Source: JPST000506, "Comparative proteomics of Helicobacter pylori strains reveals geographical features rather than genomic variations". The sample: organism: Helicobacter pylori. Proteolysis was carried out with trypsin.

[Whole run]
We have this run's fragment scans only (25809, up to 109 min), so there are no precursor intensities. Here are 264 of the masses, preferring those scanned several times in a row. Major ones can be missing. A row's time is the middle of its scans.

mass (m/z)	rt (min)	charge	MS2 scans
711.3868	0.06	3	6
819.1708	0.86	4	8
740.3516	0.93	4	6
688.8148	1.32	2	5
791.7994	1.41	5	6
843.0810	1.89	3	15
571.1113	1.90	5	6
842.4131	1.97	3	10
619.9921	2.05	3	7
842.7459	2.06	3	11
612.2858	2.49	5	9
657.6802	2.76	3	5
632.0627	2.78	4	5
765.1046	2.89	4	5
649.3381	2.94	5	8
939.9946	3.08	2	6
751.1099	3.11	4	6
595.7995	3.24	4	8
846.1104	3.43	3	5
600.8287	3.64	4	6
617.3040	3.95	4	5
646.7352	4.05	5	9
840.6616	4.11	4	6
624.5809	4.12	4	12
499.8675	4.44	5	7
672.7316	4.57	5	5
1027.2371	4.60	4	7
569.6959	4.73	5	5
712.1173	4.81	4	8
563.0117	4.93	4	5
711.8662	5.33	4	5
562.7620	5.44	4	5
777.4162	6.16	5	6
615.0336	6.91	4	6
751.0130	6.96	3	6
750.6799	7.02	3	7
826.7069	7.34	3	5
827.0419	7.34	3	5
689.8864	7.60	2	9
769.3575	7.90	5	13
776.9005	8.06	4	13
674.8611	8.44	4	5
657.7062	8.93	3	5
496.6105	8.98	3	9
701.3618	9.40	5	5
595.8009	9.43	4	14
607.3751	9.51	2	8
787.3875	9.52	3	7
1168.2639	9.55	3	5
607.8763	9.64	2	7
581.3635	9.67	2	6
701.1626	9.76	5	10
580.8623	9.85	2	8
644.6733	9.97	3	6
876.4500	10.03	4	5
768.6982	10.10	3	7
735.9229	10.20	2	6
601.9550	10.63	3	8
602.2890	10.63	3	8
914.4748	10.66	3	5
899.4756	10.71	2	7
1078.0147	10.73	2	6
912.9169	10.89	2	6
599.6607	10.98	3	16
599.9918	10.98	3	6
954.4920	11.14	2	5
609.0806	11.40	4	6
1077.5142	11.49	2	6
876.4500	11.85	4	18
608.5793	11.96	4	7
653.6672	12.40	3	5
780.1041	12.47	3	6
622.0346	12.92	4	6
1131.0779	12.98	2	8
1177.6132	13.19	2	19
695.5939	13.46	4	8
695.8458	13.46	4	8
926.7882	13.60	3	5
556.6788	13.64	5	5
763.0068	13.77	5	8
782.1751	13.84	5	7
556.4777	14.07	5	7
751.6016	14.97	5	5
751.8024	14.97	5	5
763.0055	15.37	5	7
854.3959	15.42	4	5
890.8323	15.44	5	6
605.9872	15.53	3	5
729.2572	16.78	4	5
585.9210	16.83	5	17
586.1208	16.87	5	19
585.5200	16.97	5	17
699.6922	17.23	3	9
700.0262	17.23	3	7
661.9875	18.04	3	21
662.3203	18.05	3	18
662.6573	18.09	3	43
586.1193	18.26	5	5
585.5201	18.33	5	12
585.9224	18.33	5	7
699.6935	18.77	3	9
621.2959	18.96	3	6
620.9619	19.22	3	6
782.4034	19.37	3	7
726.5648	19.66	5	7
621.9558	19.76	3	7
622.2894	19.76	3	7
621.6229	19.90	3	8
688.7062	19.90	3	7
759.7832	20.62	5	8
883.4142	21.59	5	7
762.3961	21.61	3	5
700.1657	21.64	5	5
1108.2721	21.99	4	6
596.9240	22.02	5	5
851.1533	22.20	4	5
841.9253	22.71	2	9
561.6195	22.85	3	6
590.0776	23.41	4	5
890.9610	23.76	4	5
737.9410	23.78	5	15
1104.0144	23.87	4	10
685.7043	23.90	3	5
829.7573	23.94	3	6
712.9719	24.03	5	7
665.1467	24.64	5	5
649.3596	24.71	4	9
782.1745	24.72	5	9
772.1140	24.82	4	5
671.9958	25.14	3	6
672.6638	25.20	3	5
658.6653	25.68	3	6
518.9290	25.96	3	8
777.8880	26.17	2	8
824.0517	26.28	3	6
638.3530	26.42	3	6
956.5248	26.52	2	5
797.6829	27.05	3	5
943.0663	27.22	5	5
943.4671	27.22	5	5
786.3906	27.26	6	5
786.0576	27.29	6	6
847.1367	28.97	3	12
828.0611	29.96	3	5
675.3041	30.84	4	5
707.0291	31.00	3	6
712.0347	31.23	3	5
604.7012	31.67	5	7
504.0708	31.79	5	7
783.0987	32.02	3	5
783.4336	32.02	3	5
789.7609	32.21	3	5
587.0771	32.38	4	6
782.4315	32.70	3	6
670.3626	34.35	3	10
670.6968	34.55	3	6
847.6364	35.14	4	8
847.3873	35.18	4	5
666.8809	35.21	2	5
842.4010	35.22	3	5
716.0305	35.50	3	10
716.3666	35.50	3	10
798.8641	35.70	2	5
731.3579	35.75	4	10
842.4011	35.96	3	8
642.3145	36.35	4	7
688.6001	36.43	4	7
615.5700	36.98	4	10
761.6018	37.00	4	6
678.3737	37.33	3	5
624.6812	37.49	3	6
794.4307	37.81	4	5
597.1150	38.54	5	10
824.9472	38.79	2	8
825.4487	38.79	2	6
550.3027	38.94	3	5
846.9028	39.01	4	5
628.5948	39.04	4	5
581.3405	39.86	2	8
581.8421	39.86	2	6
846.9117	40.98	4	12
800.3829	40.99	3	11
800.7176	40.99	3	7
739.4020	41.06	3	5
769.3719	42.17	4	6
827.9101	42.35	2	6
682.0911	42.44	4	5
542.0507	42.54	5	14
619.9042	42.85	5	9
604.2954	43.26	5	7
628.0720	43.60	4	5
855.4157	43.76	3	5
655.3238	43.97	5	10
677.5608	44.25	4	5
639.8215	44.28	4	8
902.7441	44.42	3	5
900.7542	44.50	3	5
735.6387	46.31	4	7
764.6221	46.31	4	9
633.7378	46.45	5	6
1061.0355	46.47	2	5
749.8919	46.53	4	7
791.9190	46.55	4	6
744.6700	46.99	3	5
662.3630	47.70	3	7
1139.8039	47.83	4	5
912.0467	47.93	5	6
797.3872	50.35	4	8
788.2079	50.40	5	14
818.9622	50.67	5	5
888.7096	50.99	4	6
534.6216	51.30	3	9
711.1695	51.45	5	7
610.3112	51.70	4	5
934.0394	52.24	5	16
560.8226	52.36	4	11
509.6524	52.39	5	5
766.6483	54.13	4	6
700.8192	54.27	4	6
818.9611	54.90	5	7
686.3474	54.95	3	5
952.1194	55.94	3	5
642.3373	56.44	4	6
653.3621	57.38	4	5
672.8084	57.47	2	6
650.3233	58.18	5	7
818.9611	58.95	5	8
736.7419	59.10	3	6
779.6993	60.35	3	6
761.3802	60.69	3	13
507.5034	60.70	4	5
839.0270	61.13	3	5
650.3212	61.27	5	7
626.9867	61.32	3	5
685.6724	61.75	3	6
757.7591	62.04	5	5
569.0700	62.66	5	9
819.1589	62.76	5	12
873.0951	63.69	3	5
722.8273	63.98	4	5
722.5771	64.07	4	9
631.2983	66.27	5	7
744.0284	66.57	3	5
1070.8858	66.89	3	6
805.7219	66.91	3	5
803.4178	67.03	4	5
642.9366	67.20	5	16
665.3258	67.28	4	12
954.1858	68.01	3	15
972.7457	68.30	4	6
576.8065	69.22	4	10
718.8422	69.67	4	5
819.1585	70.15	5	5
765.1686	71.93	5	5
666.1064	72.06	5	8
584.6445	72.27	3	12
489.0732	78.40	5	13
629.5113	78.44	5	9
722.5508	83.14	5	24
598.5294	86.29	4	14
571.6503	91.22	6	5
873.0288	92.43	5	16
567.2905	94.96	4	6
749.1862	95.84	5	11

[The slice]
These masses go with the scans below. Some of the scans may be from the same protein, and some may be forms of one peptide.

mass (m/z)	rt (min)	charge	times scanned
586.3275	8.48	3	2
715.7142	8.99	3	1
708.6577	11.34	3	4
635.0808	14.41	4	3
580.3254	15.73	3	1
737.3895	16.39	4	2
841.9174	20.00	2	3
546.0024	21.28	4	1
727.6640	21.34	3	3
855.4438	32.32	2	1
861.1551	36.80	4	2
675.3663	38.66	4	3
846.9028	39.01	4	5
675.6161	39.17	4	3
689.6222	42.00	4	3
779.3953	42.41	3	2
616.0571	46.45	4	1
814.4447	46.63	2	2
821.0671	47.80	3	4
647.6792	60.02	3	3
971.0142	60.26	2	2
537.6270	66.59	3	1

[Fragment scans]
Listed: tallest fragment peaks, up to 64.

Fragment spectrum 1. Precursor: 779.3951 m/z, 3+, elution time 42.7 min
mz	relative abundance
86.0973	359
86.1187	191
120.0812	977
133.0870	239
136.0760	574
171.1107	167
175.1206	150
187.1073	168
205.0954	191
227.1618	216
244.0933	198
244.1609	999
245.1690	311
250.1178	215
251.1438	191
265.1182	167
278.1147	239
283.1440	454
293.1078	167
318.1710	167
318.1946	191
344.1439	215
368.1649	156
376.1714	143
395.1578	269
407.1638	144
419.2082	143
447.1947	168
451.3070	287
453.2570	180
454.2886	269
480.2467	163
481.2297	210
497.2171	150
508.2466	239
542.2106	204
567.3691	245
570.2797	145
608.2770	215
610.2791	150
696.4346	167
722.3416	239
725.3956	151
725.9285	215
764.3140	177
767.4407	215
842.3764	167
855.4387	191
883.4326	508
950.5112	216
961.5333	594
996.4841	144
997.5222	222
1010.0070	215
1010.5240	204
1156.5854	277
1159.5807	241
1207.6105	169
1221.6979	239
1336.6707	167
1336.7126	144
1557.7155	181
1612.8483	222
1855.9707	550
ID: LGFYENYLDFIH(+57.02)AELPLPK (55%); LGFYENYLDFIHAE(+57.02)LPLPK (15%); something else (30%)
The doubt is over which residue is modified.
Ions assigned, assuming the first:
y2	244.16
y4	454.29
y5	567.37
y6	696.43
y8	961.53
y10	1221.70
y11	1336.71
y12(2+)	725.40
y13	1612.85
y15	1855.97
y16(2+)	1010.01
b2	171.11
b3	318.17
b4	481.23
b5	610.28
y14-NH3(2+)	855.44
int IH(+57.02)AE	508.25
imm. L/I	86.10
imm. F	120.08
imm. Y	136.08

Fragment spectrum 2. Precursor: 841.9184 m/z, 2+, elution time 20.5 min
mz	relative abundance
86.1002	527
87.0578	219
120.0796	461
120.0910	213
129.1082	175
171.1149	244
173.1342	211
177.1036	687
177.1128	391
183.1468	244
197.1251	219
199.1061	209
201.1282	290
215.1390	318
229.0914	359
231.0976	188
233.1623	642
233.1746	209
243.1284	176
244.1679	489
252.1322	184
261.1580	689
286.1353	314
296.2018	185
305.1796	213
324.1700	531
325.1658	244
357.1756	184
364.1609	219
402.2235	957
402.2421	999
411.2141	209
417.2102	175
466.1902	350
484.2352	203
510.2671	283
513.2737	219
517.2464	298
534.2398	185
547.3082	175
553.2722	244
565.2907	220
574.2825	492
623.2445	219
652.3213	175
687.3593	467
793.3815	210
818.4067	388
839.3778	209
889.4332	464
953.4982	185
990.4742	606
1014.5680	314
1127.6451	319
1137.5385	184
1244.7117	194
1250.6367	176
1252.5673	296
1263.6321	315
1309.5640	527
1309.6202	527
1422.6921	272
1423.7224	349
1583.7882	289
ID: FLIGDFTAMIGDPTGK (99%)
Ions assigned:
y3	305.18
y4	402.24
y6	574.28
y7	687.36
y8	818.41
y9	889.43
y10	990.47
y11	1137.54
y12	1252.57
y13	1309.62
y14	1422.69
b2	261.16
b12-H2O	1263.63
a2	233.16
int IGD	286.14
int TAMI	417.21
imm. F	120.08

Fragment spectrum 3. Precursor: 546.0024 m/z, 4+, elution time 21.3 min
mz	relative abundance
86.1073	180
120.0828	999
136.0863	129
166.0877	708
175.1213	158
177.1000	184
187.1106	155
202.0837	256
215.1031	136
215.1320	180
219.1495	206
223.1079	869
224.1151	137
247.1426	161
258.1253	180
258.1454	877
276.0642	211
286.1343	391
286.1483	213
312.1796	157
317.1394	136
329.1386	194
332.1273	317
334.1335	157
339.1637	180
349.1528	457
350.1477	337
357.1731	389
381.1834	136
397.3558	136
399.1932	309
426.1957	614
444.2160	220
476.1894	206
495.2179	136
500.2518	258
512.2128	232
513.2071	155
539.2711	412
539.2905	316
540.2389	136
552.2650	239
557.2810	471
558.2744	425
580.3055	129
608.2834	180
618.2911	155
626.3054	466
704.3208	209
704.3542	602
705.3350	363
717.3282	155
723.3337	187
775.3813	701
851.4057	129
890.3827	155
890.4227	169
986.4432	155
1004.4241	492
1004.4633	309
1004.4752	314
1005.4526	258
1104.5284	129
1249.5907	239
ID: (+57.02)-DLASLC(+57.02)DVFVNDAFGTSHR (70%); something else (30%)
Ions assigned:
y1	175.12
y2	312.18
y4	500.25
y5	557.28
y6	704.35
y7	775.38
y8	890.42
y9	1004.46
y10(2+)	552.27
b2	286.13
b3	357.17
b4	444.22
b6	717.33
y5-H2O	539.27
y9-H2O	986.44
b3-H2O	339.16
b4-H2O	426.20
b5-H2O	539.29
a2	258.15
int DV-CO	187.11
int DV	215.10
int C(+57.02)D	276.06
imm. F	120.08

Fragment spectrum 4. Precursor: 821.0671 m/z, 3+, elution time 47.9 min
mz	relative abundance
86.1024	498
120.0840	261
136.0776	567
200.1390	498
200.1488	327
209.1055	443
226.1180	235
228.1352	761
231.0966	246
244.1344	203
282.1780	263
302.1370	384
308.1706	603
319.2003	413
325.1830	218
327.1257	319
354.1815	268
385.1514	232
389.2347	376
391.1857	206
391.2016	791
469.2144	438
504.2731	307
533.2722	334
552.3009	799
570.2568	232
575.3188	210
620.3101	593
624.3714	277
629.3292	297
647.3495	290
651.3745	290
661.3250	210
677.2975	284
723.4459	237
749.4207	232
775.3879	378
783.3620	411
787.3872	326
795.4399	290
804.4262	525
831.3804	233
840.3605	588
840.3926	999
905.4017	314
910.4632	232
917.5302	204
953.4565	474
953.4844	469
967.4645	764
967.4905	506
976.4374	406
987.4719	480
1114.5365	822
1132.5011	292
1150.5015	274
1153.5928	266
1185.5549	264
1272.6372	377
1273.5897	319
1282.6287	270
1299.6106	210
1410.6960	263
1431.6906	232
ID: NLYLAAETEALSAFGDGSVYLEK (99%)
Ions assigned:
y3	389.23
y4	552.30
y5	651.37
y7	795.44
y8	910.46
y9	967.46
y10	1114.54
y11	1185.55
b2	228.14
b3	391.20
b4	504.27
b5	575.32
b7	775.39
b6-NH3	629.33
b9-H2O	987.47
a2	200.14
imm. Y	136.08

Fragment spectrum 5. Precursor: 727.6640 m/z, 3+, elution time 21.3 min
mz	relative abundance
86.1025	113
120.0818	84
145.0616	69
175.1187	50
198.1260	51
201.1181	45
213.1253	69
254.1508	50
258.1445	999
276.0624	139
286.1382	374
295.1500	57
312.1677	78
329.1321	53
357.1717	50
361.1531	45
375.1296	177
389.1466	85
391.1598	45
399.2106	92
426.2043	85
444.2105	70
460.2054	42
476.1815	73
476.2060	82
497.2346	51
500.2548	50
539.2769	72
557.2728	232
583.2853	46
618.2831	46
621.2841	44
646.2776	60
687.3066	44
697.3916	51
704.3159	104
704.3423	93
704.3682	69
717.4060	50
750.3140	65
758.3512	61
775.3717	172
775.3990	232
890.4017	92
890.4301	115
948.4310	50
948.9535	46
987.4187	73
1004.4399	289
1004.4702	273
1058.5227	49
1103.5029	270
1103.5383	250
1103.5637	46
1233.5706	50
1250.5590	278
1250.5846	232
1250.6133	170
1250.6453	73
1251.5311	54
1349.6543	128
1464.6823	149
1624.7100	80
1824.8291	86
ID: (+57.02)-DLASLC(+57.02)DVFVNDAFGTSHR (70%); D(+57.02)LASLC(+57.02)DVFVNDAFGTSHR (5%); something else (25%)
The doubt is over which residue is modified.
Ions assigned, assuming the first:
y1	175.12
y3	399.21
y4	500.25
y5	557.27
y6	704.34
y7	775.37
y8	890.40
y9	1004.44
y10	1103.54
y11	1250.58
y12	1349.65
y13	1464.68
y16	1824.83
y17(2+)	948.43
b2	286.14
b3	357.17
b4	444.21
b14	1624.71
y2-NH3	295.15
y6-NH3	687.31
y7-NH3	758.35
y9-NH3	987.42
y11-NH3	1233.57
b4-H2O	426.20
b5-H2O	539.28
a1	145.06
a2	258.14
int C(+57.02)D	276.06
int SLC(+57.02)	361.15
int C(+57.02)DV	375.13
int LC(+57.02)D	389.15
int DAFG	391.16
int SLC(+57.02)D	476.18
imm. F	120.08

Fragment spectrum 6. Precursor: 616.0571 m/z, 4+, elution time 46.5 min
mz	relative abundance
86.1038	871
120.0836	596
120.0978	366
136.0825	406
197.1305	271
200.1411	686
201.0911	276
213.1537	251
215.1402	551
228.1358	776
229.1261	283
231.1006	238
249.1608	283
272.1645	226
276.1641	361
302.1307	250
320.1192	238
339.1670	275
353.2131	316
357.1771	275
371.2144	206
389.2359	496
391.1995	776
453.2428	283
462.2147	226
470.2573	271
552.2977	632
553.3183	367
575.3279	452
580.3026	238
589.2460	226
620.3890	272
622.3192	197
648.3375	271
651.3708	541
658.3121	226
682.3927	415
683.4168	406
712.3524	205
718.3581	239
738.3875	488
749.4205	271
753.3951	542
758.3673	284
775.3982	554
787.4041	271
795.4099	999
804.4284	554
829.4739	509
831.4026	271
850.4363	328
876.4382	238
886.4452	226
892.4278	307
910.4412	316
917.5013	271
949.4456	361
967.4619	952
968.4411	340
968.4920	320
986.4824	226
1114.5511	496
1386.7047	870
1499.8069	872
The same neutral mass as scan 4, at another charge. The peaks in common include that scan's b3, b5, b7, y3, y4, y5, y9 and y10.
ID: NLYLAAETEALSAFGDGSVYLEK (90%)
Ions assigned:
y3	389.24
y4	552.30
y5	651.37
y7	795.41
y8	910.44
y9	967.46
y10	1114.55
b2	228.14
b3	391.20
b5	575.33
b7	775.40
b8	876.44
y8-H2O	892.43
y9-H2O	949.45
b7-NH3	758.37
a2	200.14
int AET	302.13
imm. F	120.08

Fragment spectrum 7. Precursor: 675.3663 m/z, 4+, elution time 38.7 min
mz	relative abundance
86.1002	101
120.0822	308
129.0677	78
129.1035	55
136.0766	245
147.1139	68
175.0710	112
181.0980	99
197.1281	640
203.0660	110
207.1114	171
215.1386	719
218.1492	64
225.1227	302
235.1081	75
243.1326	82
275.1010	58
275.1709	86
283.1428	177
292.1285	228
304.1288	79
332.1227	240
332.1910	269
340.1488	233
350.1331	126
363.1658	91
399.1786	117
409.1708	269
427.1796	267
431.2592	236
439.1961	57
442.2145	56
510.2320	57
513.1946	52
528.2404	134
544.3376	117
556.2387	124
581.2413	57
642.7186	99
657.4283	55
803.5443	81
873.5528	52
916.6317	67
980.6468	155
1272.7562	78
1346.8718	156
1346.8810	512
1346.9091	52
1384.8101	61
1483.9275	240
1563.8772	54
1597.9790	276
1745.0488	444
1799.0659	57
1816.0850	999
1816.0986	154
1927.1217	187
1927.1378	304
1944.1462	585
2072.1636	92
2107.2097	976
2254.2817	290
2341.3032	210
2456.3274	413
ID: EIDSFYQAFNHPLRPLLLIVGGAK (99%)
Ions assigned:
y1	147.11
y2	218.15
y3	275.17
y4	332.19
y5	431.26
y6	544.34
y7	657.43
y10	980.65
y13	1346.88
y14	1483.93
y15	1597.98
y16	1745.05
y17	1816.10
y18	1944.15
y19	2107.21
y20	2254.28
y21	2341.30
y22	2456.33
b2	243.13
y17-NH3	1799.07
y18-NH3	1927.12
b2-H2O	225.12
b3-H2O	340.15
b4-H2O	427.18
a2	215.14
int DS-CO	175.07
int DS	203.07
int SF-CO	207.11
int SF	235.11
int YQ	292.13
int DSF-H2O	332.12
int DSF	350.13
int YQA	363.17
int FNH	399.18
int FYQ	439.20
int FYQA	510.23
int DSFY	513.19
imm. F	120.08
imm. Y	136.08

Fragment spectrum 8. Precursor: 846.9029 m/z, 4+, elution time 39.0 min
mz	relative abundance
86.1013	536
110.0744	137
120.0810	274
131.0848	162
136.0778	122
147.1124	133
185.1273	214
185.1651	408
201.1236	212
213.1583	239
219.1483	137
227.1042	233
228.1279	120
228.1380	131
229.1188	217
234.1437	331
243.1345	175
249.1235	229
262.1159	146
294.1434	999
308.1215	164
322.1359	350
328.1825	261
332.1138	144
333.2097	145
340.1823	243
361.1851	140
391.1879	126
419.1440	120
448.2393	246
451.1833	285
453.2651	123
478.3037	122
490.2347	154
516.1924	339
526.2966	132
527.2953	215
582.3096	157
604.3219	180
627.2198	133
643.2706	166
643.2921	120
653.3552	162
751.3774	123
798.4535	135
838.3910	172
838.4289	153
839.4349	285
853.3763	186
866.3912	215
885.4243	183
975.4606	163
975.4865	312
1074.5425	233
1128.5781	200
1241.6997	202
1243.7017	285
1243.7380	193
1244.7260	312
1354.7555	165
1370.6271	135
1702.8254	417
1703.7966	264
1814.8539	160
ID: VIDMSSGYLNLNFVEPSSEDIVHSFGVDVSK (90%)
Ions assigned:
y1	147.11
y2	234.14
y3	333.21
y4	448.24
y6	604.32
y8	838.43
y9	975.49
y10	1074.54
y16	1702.83
b2	213.16
b3	328.18
b8	853.38
y17-NH3	1814.85
a2	185.17
int SGY	308.12
int NFV	361.19
int PSSED	516.19
imm. F	120.08
imm. Y	136.08

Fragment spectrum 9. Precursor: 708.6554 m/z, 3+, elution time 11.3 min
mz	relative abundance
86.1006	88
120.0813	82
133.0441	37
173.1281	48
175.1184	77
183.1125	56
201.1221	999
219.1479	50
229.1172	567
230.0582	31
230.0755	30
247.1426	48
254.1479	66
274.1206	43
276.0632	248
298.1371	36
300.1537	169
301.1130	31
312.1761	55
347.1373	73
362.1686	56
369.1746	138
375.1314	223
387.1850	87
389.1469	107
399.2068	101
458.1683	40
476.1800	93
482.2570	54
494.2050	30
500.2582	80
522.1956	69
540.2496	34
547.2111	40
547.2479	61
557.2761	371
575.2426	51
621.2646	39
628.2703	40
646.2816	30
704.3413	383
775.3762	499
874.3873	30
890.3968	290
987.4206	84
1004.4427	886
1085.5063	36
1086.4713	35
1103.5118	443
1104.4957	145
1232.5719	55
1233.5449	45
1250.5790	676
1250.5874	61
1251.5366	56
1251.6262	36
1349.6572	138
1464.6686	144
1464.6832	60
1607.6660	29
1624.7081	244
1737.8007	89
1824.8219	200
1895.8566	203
ID: DLASLC(+57.02)DVFVNDAFGTSHR (99%)
Ions assigned:
y1	175.12
y2	312.18
y3	399.21
y4	500.26
y5	557.28
y6	704.34
y7	775.38
y8	890.40
y9	1004.44
y10	1103.51
y11	1250.59
y12	1349.66
y13	1464.68
y15	1737.80
y16	1824.82
y17	1895.86
b2	229.12
b3	300.15
b4	387.19
b8	874.39
b15	1624.71
y5-NH3	540.25
y9-NH3	987.42
y9-NH3(2+)	494.21
y10-H2O	1085.51
y10-NH3	1086.47
y11-H2O	1232.57
y11-NH3	1233.54
y14-NH3	1607.67
b4-H2O	369.17
b5-H2O	482.26
a2	201.12
int VF-CO	219.15
int ND	230.08
int VF	247.14
int LC(+57.02)	274.12
int C(+57.02)D	276.06
int NDA	301.11
int DVF	362.17
int C(+57.02)DV	375.13
int LC(+57.02)D	389.15
int SLC(+57.02)D	476.18
int C(+57.02)DVF	522.20
imm. F	120.08

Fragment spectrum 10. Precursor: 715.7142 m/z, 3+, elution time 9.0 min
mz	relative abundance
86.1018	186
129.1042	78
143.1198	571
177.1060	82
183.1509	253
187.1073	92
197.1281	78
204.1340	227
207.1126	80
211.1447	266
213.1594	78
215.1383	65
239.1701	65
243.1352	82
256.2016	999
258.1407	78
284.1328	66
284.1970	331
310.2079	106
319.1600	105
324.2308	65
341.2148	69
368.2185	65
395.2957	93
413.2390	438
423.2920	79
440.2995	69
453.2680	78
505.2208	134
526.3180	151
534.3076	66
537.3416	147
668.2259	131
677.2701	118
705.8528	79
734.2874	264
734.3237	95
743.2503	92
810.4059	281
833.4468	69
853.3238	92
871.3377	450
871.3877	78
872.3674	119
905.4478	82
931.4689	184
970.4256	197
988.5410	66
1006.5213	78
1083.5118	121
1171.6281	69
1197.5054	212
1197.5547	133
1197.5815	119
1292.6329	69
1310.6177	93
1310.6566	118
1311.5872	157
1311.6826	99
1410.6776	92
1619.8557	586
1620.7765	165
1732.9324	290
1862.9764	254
ID: (+57.02)-IIELPLVINLVHGGDGEDGK (70%); something else (30%)
Ions assigned:
y2	204.13
y3	319.16
y5	505.22
y7	677.27
y8	734.29
y9	871.34
y10	970.43
y11	1083.51
y12	1197.55
y13	1310.62
y16	1619.86
y17	1732.93
y18(2+)	931.47
b2	284.20
b3	413.24
b4	526.32
y2-NH3	187.11
y13-H2O	1292.63
a1	143.12
a2	256.20
int LP	211.14
int LV	213.16
int IE-CO	215.14
int IE	243.14
int INL	341.21
int LPLV	423.29
int IELP	453.27
int PLVIN	537.34

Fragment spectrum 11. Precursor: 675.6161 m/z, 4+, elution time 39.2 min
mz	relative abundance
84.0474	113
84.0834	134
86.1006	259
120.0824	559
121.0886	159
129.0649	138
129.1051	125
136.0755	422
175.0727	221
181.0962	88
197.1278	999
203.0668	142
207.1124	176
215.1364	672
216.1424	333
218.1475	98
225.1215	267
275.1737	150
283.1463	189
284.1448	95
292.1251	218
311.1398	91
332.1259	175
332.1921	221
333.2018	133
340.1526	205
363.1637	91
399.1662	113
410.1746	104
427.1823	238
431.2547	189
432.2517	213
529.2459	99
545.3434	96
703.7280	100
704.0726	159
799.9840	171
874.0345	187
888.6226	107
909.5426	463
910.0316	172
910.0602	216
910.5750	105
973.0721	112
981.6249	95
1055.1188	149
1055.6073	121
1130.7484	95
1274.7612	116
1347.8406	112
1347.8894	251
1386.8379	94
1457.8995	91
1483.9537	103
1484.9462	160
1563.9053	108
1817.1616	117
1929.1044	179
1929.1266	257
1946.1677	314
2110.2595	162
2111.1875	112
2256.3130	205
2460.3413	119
ID: EIDSFYQAFN(+0.98)HPLRPLLLIVGGAK (30%); EIDSFYQAFNHPLRPLLLIVGGAK at M+1 (10%); something else (60%)
The extra dalton could be deamidation or an isotope peak.
Ions assigned, assuming the first:
y2	218.15
y3	275.17
y4	332.19
y5	431.25
y14	1483.95
y15(2+)	799.98
y18(2+)	973.07
b2-H2O	225.12
b3-H2O	340.15
b4-H2O	427.18
a2	215.14
int YQA	363.16
imm. F	120.08
imm. Y	136.08
y14 isotope	1484.95

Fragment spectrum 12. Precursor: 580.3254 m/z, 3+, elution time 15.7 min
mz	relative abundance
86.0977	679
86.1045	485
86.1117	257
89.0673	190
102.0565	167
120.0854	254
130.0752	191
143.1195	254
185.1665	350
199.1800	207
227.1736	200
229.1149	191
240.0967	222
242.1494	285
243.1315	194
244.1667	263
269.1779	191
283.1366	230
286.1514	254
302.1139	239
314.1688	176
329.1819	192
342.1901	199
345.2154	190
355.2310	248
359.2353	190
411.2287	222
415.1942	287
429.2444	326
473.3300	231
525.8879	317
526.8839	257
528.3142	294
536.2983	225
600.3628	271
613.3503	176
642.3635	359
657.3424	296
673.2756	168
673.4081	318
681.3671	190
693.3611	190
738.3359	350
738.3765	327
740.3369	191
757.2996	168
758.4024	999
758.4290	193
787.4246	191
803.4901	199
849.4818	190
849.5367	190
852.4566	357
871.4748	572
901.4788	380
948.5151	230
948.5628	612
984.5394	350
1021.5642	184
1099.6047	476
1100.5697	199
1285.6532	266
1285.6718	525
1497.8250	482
ID: AGILVWDLITEVN(-17.03)GKK (55%); something else (45%)
Ions assigned:
y4	429.24
y5	528.31
y6(2+)	329.18
y7	758.40
y8	871.47
y10	1099.60
y11	1285.67
y13	1497.83
b3	242.15
b4	355.23
int WDL	415.19
imm. L/I	86.10

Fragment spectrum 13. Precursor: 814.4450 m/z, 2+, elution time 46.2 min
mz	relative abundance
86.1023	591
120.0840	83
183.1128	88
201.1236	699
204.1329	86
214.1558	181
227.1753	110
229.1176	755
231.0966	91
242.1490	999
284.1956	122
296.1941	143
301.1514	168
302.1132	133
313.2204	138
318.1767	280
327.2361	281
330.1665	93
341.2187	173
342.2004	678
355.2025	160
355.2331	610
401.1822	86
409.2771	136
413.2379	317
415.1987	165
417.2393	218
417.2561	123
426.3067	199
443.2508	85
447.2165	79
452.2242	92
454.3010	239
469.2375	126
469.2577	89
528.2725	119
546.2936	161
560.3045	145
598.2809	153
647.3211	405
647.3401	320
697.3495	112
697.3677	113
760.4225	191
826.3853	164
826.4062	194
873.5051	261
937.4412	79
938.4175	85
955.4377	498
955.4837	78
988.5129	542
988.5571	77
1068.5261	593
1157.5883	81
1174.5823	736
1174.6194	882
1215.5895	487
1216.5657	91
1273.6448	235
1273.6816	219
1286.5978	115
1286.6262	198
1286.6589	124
ID: AGILVWDLITEVNGK (99%)
Ions assigned:
y2	204.13
y3	318.18
y4	417.24
y5	546.29
y6	647.34
y7	760.42
y8	873.51
y9	988.51
y10	1174.62
y11	1273.68
b3	242.15
b4	355.23
b5	454.30
y3-NH3	301.15
y5-H2O	528.27
y10-NH3	1157.59
a3	214.16
a4	327.24
a5	426.31
int GIL	284.20
int TEV	330.17
int DLI	342.20
int VWD	401.18
int WDL	415.20
int DLIT	443.25

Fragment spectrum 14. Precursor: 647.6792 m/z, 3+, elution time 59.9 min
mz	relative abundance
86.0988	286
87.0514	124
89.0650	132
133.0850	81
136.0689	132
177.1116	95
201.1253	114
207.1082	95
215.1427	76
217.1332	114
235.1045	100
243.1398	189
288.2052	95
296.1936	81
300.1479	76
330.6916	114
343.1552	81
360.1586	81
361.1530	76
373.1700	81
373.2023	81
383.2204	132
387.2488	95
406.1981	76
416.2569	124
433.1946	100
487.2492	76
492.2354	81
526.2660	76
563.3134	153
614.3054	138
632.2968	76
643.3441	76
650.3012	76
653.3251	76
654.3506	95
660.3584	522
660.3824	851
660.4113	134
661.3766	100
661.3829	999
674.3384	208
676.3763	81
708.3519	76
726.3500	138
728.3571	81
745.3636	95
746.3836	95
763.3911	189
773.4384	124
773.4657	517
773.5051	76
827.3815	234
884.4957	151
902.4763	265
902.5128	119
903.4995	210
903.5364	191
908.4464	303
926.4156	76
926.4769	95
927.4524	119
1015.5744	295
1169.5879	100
ID: LSLSFGSAYIELPFQIR (99%)
Ions assigned:
y2	288.21
y3	416.26
y5	660.38
y5(2+)	330.69
y6	773.47
y7	902.51
y8	1015.57
b2	201.13
b8	763.39
b9	926.48
y5-NH3	643.34
y7-H2O	884.50
y11-NH3(2+)	660.36
b3-H2O	296.19
b7-H2O	674.34
b9-H2O	908.45
int YIE	406.20
imm. L/I	86.10

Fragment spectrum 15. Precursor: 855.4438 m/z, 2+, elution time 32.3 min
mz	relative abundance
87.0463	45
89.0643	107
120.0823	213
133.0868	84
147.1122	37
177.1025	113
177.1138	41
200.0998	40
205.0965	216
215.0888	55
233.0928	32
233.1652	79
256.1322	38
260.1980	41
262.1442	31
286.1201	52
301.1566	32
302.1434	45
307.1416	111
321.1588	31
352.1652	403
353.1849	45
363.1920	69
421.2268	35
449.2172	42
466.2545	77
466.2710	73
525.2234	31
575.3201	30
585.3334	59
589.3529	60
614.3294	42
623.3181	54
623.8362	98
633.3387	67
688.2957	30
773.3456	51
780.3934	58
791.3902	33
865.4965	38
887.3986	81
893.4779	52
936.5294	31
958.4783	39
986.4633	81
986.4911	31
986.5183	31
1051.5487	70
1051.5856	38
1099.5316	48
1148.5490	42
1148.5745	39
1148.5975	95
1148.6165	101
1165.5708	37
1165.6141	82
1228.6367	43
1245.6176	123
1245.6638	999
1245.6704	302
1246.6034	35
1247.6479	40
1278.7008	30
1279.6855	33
ID: GFFIPPSALFC(+57.02)NVLK (99%)
Ions assigned:
y1	147.11
y2	260.20
y5	633.34
y6	780.39
y7	893.48
y9	1051.55
y10	1148.62
y11	1245.66
b2	205.10
b3	352.17
y11-NH3	1228.64
y11-H2O(2+)	614.33
a2	177.10
imm. F	120.08

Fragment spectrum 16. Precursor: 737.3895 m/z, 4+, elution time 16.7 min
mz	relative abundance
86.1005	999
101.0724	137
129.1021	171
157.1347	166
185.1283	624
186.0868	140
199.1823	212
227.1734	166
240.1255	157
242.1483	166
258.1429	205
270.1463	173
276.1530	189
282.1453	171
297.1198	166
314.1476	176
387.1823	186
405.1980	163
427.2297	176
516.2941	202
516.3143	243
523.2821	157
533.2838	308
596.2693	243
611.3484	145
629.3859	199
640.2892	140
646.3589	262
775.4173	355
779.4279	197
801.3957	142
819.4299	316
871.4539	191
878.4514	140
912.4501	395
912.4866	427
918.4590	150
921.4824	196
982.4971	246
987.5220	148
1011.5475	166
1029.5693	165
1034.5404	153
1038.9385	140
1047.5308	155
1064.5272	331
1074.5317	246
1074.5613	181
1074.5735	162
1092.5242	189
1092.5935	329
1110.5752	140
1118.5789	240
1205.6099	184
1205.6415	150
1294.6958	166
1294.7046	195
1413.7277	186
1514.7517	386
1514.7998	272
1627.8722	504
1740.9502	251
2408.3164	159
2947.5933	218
ID: unknown

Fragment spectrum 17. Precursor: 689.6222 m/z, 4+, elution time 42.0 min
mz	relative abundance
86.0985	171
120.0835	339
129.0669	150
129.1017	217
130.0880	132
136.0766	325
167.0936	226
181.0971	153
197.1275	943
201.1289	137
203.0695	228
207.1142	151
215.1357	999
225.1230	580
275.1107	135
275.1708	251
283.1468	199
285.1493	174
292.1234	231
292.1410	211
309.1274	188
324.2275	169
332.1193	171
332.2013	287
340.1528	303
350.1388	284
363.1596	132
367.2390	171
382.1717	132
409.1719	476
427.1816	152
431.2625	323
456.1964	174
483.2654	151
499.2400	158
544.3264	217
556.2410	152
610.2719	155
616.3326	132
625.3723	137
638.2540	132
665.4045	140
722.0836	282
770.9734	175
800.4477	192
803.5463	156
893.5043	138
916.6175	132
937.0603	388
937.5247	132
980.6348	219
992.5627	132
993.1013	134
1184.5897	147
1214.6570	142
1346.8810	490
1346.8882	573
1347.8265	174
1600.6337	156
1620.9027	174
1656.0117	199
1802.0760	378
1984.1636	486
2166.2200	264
ID: EIDSFYQAFNH(+57.02)PLRPLLLIVGGAK (40%); something else (60%)
Ions assigned:
y3	275.17
y5	431.26
y13	1346.89
y16	1802.08
y17(2+)	937.06
y19(3+)	722.08
y1-H2O	129.10
y1-NH3	130.09
b2-H2O	225.12
b3-H2O	340.15
b4-H2O	427.18
a2	215.14
int PLL	324.23
int FNH(+57.02)	456.20
imm. Y	136.08

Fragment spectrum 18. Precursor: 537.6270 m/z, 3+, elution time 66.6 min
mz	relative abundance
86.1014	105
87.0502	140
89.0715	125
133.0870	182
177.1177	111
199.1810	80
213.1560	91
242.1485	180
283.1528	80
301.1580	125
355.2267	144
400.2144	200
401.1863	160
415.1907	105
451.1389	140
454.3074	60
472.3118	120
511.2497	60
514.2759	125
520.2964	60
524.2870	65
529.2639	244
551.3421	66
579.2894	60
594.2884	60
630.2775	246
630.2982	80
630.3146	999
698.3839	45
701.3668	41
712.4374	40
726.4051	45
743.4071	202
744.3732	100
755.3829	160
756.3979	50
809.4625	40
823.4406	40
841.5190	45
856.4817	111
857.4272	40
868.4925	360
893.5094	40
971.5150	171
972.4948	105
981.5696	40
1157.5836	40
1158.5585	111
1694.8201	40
Compared with scan 13, the neutral mass is about 17.02 Da lighter. The peaks in common include that scan's b3 and b5. Moved by the same mass: scan 13's y4 to 400.21, y5 to 529.26, y6 to 630.31, y7 to 743.41, y8 to 856.48.
ID: AGILVWDLITEVN(-17.03)GK (75%); something else (25%)
Ions assigned:
y4	400.21
y5	529.26
y6	630.31
y7	743.41
y8	856.48
y9	971.52
y10	1157.58
y10(2+)	579.29
b3	242.15
b5	454.31
b8	868.49
b9	981.57
y5-H2O	511.25

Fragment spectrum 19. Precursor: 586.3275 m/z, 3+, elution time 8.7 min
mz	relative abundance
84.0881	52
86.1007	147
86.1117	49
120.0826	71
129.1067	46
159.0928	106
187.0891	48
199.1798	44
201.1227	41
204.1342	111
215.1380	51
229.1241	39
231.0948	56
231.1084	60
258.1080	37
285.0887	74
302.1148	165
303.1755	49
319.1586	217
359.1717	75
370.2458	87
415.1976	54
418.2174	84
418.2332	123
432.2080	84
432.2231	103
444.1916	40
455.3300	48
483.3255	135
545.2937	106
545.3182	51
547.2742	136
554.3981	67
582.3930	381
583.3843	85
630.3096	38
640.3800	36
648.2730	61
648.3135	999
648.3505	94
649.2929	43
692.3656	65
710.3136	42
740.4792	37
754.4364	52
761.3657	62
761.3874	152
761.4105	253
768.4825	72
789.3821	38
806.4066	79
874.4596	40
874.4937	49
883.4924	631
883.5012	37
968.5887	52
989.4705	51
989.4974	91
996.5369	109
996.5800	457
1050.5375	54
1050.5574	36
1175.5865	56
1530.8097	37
ID: KAGILVWDLITEVN(+0.98)GK (99%)
Ions assigned:
y2	204.13
y3	319.16
y4	418.23
y5	547.27
y6	648.31
y7	761.41
y8	874.49
y9	989.50
y10	1175.59
b4	370.25
b5	483.33
b6	582.39
b7	768.48
b8	883.50
b9	996.58
y6-H2O	630.31
a5	455.33
a6	554.40
a7	740.48
a9	968.59
int IT	215.14
int TE	231.09
int WD	302.11
int WDL	415.20
imm. W	159.09

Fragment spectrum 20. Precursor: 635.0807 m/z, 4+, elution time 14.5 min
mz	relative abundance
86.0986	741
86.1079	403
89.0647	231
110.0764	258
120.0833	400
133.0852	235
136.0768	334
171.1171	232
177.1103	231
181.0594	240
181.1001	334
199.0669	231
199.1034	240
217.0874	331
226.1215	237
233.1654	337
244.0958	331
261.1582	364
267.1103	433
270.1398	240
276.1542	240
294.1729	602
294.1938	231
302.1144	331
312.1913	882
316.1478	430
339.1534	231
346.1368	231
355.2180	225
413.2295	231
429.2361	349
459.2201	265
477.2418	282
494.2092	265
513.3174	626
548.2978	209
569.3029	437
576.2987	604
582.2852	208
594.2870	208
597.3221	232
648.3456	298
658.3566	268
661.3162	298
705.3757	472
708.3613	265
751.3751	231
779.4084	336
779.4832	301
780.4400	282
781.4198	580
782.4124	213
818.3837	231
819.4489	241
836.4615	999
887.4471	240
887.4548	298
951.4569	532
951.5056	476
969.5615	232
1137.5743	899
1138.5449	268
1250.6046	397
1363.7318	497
ID: LFSEVIESAPTILWN(+0.98)GPLGVHEK (45%); LFSEVIESAPTIIWN(+0.98)GPLGVHEK (45%)
Leucine and isoleucine cannot be told apart here.
Ions assigned, assuming the first:
y2	276.15
y5	569.30
y8	836.46
y10	1137.57
y12	1363.73
y14(2+)	781.42
b2	261.16
b5	576.30
b4-H2O	459.22
b8-H2O	887.45
a2	233.17
int PTI	312.19
int SEV	316.15
int SEVI	429.24
imm. L/I	86.10
imm. F	120.08

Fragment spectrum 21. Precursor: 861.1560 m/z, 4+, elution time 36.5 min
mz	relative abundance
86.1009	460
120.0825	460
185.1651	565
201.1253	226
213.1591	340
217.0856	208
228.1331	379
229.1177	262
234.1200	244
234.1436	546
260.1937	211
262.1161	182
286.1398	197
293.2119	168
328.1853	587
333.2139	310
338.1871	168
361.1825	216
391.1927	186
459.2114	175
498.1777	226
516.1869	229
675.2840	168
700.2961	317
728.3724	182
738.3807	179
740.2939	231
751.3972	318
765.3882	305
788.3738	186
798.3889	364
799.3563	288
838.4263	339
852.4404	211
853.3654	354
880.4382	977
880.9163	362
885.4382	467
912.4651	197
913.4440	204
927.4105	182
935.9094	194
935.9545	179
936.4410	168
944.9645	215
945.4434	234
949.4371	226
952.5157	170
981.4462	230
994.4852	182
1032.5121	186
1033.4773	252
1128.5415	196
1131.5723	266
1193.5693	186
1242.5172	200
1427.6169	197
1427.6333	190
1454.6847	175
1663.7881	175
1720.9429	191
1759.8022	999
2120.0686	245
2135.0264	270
Against scan 8, the neutral mass is about 57.01 Da heavier. Shared peaks include that scan's b2, b3, b8, y2, y3 and y8. Shifted by that mass: scan 8's y9 to 1032.51, y10 to 1131.57.
ID: VIDMSSGYLNLNFVEPSSEDIVH(+57.02)SFGVDVSK (90%)
Ions assigned:
y2	234.14
y3	333.21
y7	751.40
y8	838.43
y9	1032.51
y10	1131.57
y14(2+)	788.37
y16(2+)	880.44
y17(2+)	944.96
y18(2+)	994.49
y19	2135.03
b2	213.16
b3	328.19
b8	853.37
b11	1193.57
b13	1454.68
y17-H2O(2+)	935.95
y17-NH3(2+)	936.44
a2	185.17
imm. F	120.08

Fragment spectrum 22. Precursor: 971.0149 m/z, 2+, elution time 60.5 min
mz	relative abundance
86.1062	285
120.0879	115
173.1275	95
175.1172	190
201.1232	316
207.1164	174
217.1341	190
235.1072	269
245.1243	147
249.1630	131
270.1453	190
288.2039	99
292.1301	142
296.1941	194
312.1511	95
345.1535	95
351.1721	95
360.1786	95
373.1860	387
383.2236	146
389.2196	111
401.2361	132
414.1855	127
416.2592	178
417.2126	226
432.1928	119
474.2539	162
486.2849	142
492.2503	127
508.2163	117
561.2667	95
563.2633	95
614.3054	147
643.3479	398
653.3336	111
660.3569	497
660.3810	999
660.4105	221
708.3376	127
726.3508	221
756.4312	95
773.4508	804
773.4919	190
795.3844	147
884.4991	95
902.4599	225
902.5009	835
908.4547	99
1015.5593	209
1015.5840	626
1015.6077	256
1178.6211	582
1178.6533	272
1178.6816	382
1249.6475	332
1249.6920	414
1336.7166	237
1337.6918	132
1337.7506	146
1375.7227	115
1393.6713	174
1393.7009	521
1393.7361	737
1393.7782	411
Same neutral mass as scan 14, at another charge. Recurring here: scan 14's b2, y2, y3, y5, y6, y7 and y8.
ID: LSLSFGSAYIELPFQIR (99%)
Ions assigned:
y1	175.12
y2	288.20
y3	416.26
y5	660.38
y6	773.45
y7	902.50
y8	1015.58
y9	1178.65
y10	1249.69
y11	1336.72
y12	1393.74
b2	201.12
b4	401.24
y5-NH3	643.35
y6-NH3	756.43
y7-H2O	884.50
y11-NH3(2+)	660.36
y12-H2O	1375.72
b3-H2O	296.19
b4-H2O	383.22
b9-H2O	908.45
a2	173.13
int SF	235.11
int PFQ	373.19

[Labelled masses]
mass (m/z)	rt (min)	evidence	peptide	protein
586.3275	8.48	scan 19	KAGILVWDLITEVN(+0.98)GK	DegQ family serine endoprotease (A0ABD7CBI9)
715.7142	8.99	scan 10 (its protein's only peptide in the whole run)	(+57.02)-IIELPLVINLVHGGDGEDGK (uncertain)	ddl, if the peptide is right (rests on one peptide)
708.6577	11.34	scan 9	DLASLC(+57.02)DVFVNDAFGTSHR	pgk
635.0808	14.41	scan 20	LFSEVIESAPTILWN(+0.98)GPLGVHEK (I or L uncertain)	pgk
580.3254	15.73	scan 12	AGILVWDLITEVN(-17.03)GKK (uncertain)	DegQ family serine endoprotease (A0ABD7CBI9), if the peptide is right
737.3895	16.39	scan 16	unassigned	-
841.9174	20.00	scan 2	FLIGDFTAMIGDPTGK	tyrS
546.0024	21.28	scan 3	(+57.02)-DLASLC(+57.02)DVFVNDAFGTSHR (uncertain)	pgk, if the peptide is right
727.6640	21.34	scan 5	(+57.02)-DLASLC(+57.02)DVFVNDAFGTSHR (uncertain)	pgk, if the peptide is right
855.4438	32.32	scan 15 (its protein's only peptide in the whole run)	GFFIPPSALFC(+57.02)NVLK	a variant or close relative of site-specific DNA-methyltransferase (adenine-specific) (A0A1Q9J9G4) (rests on one peptide)
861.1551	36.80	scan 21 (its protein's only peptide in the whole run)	VIDMSSGYLNLNFVEPSSEDIVH(+57.02)SFGVDVSK	a variant or close relative of Neuraminyllactose-binding hemagglutinin (A0AAD1G3T1) (rests on one peptide)
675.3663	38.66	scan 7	EIDSFYQAFNHPLRPLLLIVGGAK	pgk
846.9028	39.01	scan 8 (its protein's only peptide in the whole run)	VIDMSSGYLNLNFVEPSSEDIVHSFGVDVSK	a variant or close relative of Neuraminyllactose-binding hemagglutinin (A0AAD1G3T1) (rests on one peptide)
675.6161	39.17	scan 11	EIDSFYQAFN(+0.98)HPLRPLLLIVGGAK (only a guess)	pgk, if the peptide is right
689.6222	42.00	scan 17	EIDSFYQAFNH(+57.02)PLRPLLLIVGGAK (only a guess)	pgk, if the peptide is right
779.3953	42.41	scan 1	LGFYENYLDFIH(+57.02)AELPLPK (uncertain)	OriC activity response regulator (A0A2T6NZ40), if the peptide is right
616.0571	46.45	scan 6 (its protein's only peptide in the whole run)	NLYLAAETEALSAFGDGSVYLEK	Biotin carboxylase (A0A1A9HET4) (rests on one peptide)
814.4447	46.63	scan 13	AGILVWDLITEVNGK	DegQ family serine endoprotease (A0ABD7CBI9)
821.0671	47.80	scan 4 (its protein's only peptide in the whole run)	NLYLAAETEALSAFGDGSVYLEK	Biotin carboxylase (A0A1A9HET4) (rests on one peptide)
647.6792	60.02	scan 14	LSLSFGSAYIELPFQIR	a variant or close relative of Cytochrome C biogenesis protein (A0A7K1P1I0)
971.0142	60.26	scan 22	LSLSFGSAYIELPFQIR	a variant or close relative of Cytochrome C biogenesis protein (A0A7K1P1I0)
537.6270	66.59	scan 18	AGILVWDLITEVN(-17.03)GK (uncertain)	DegQ family serine endoprotease (A0ABD7CBI9), if the peptide is right

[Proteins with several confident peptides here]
- Scans 7, 9 and 20: 3 peptides of Phosphoglycerate kinase (pgk, Q9ZJP1). These scans cover residues 140-158, 182-205 and 310-332 of its 402 residues. Scans 3, 5, 11 and 17 may belong here too.
- Scans 13 and 19: 2 peptides of DegQ family serine endoprotease (HGK51_02175, A0ABD7CBI9). These scans cover residues 311-326 of its 476 residues. Scans 12 and 18 may belong here too.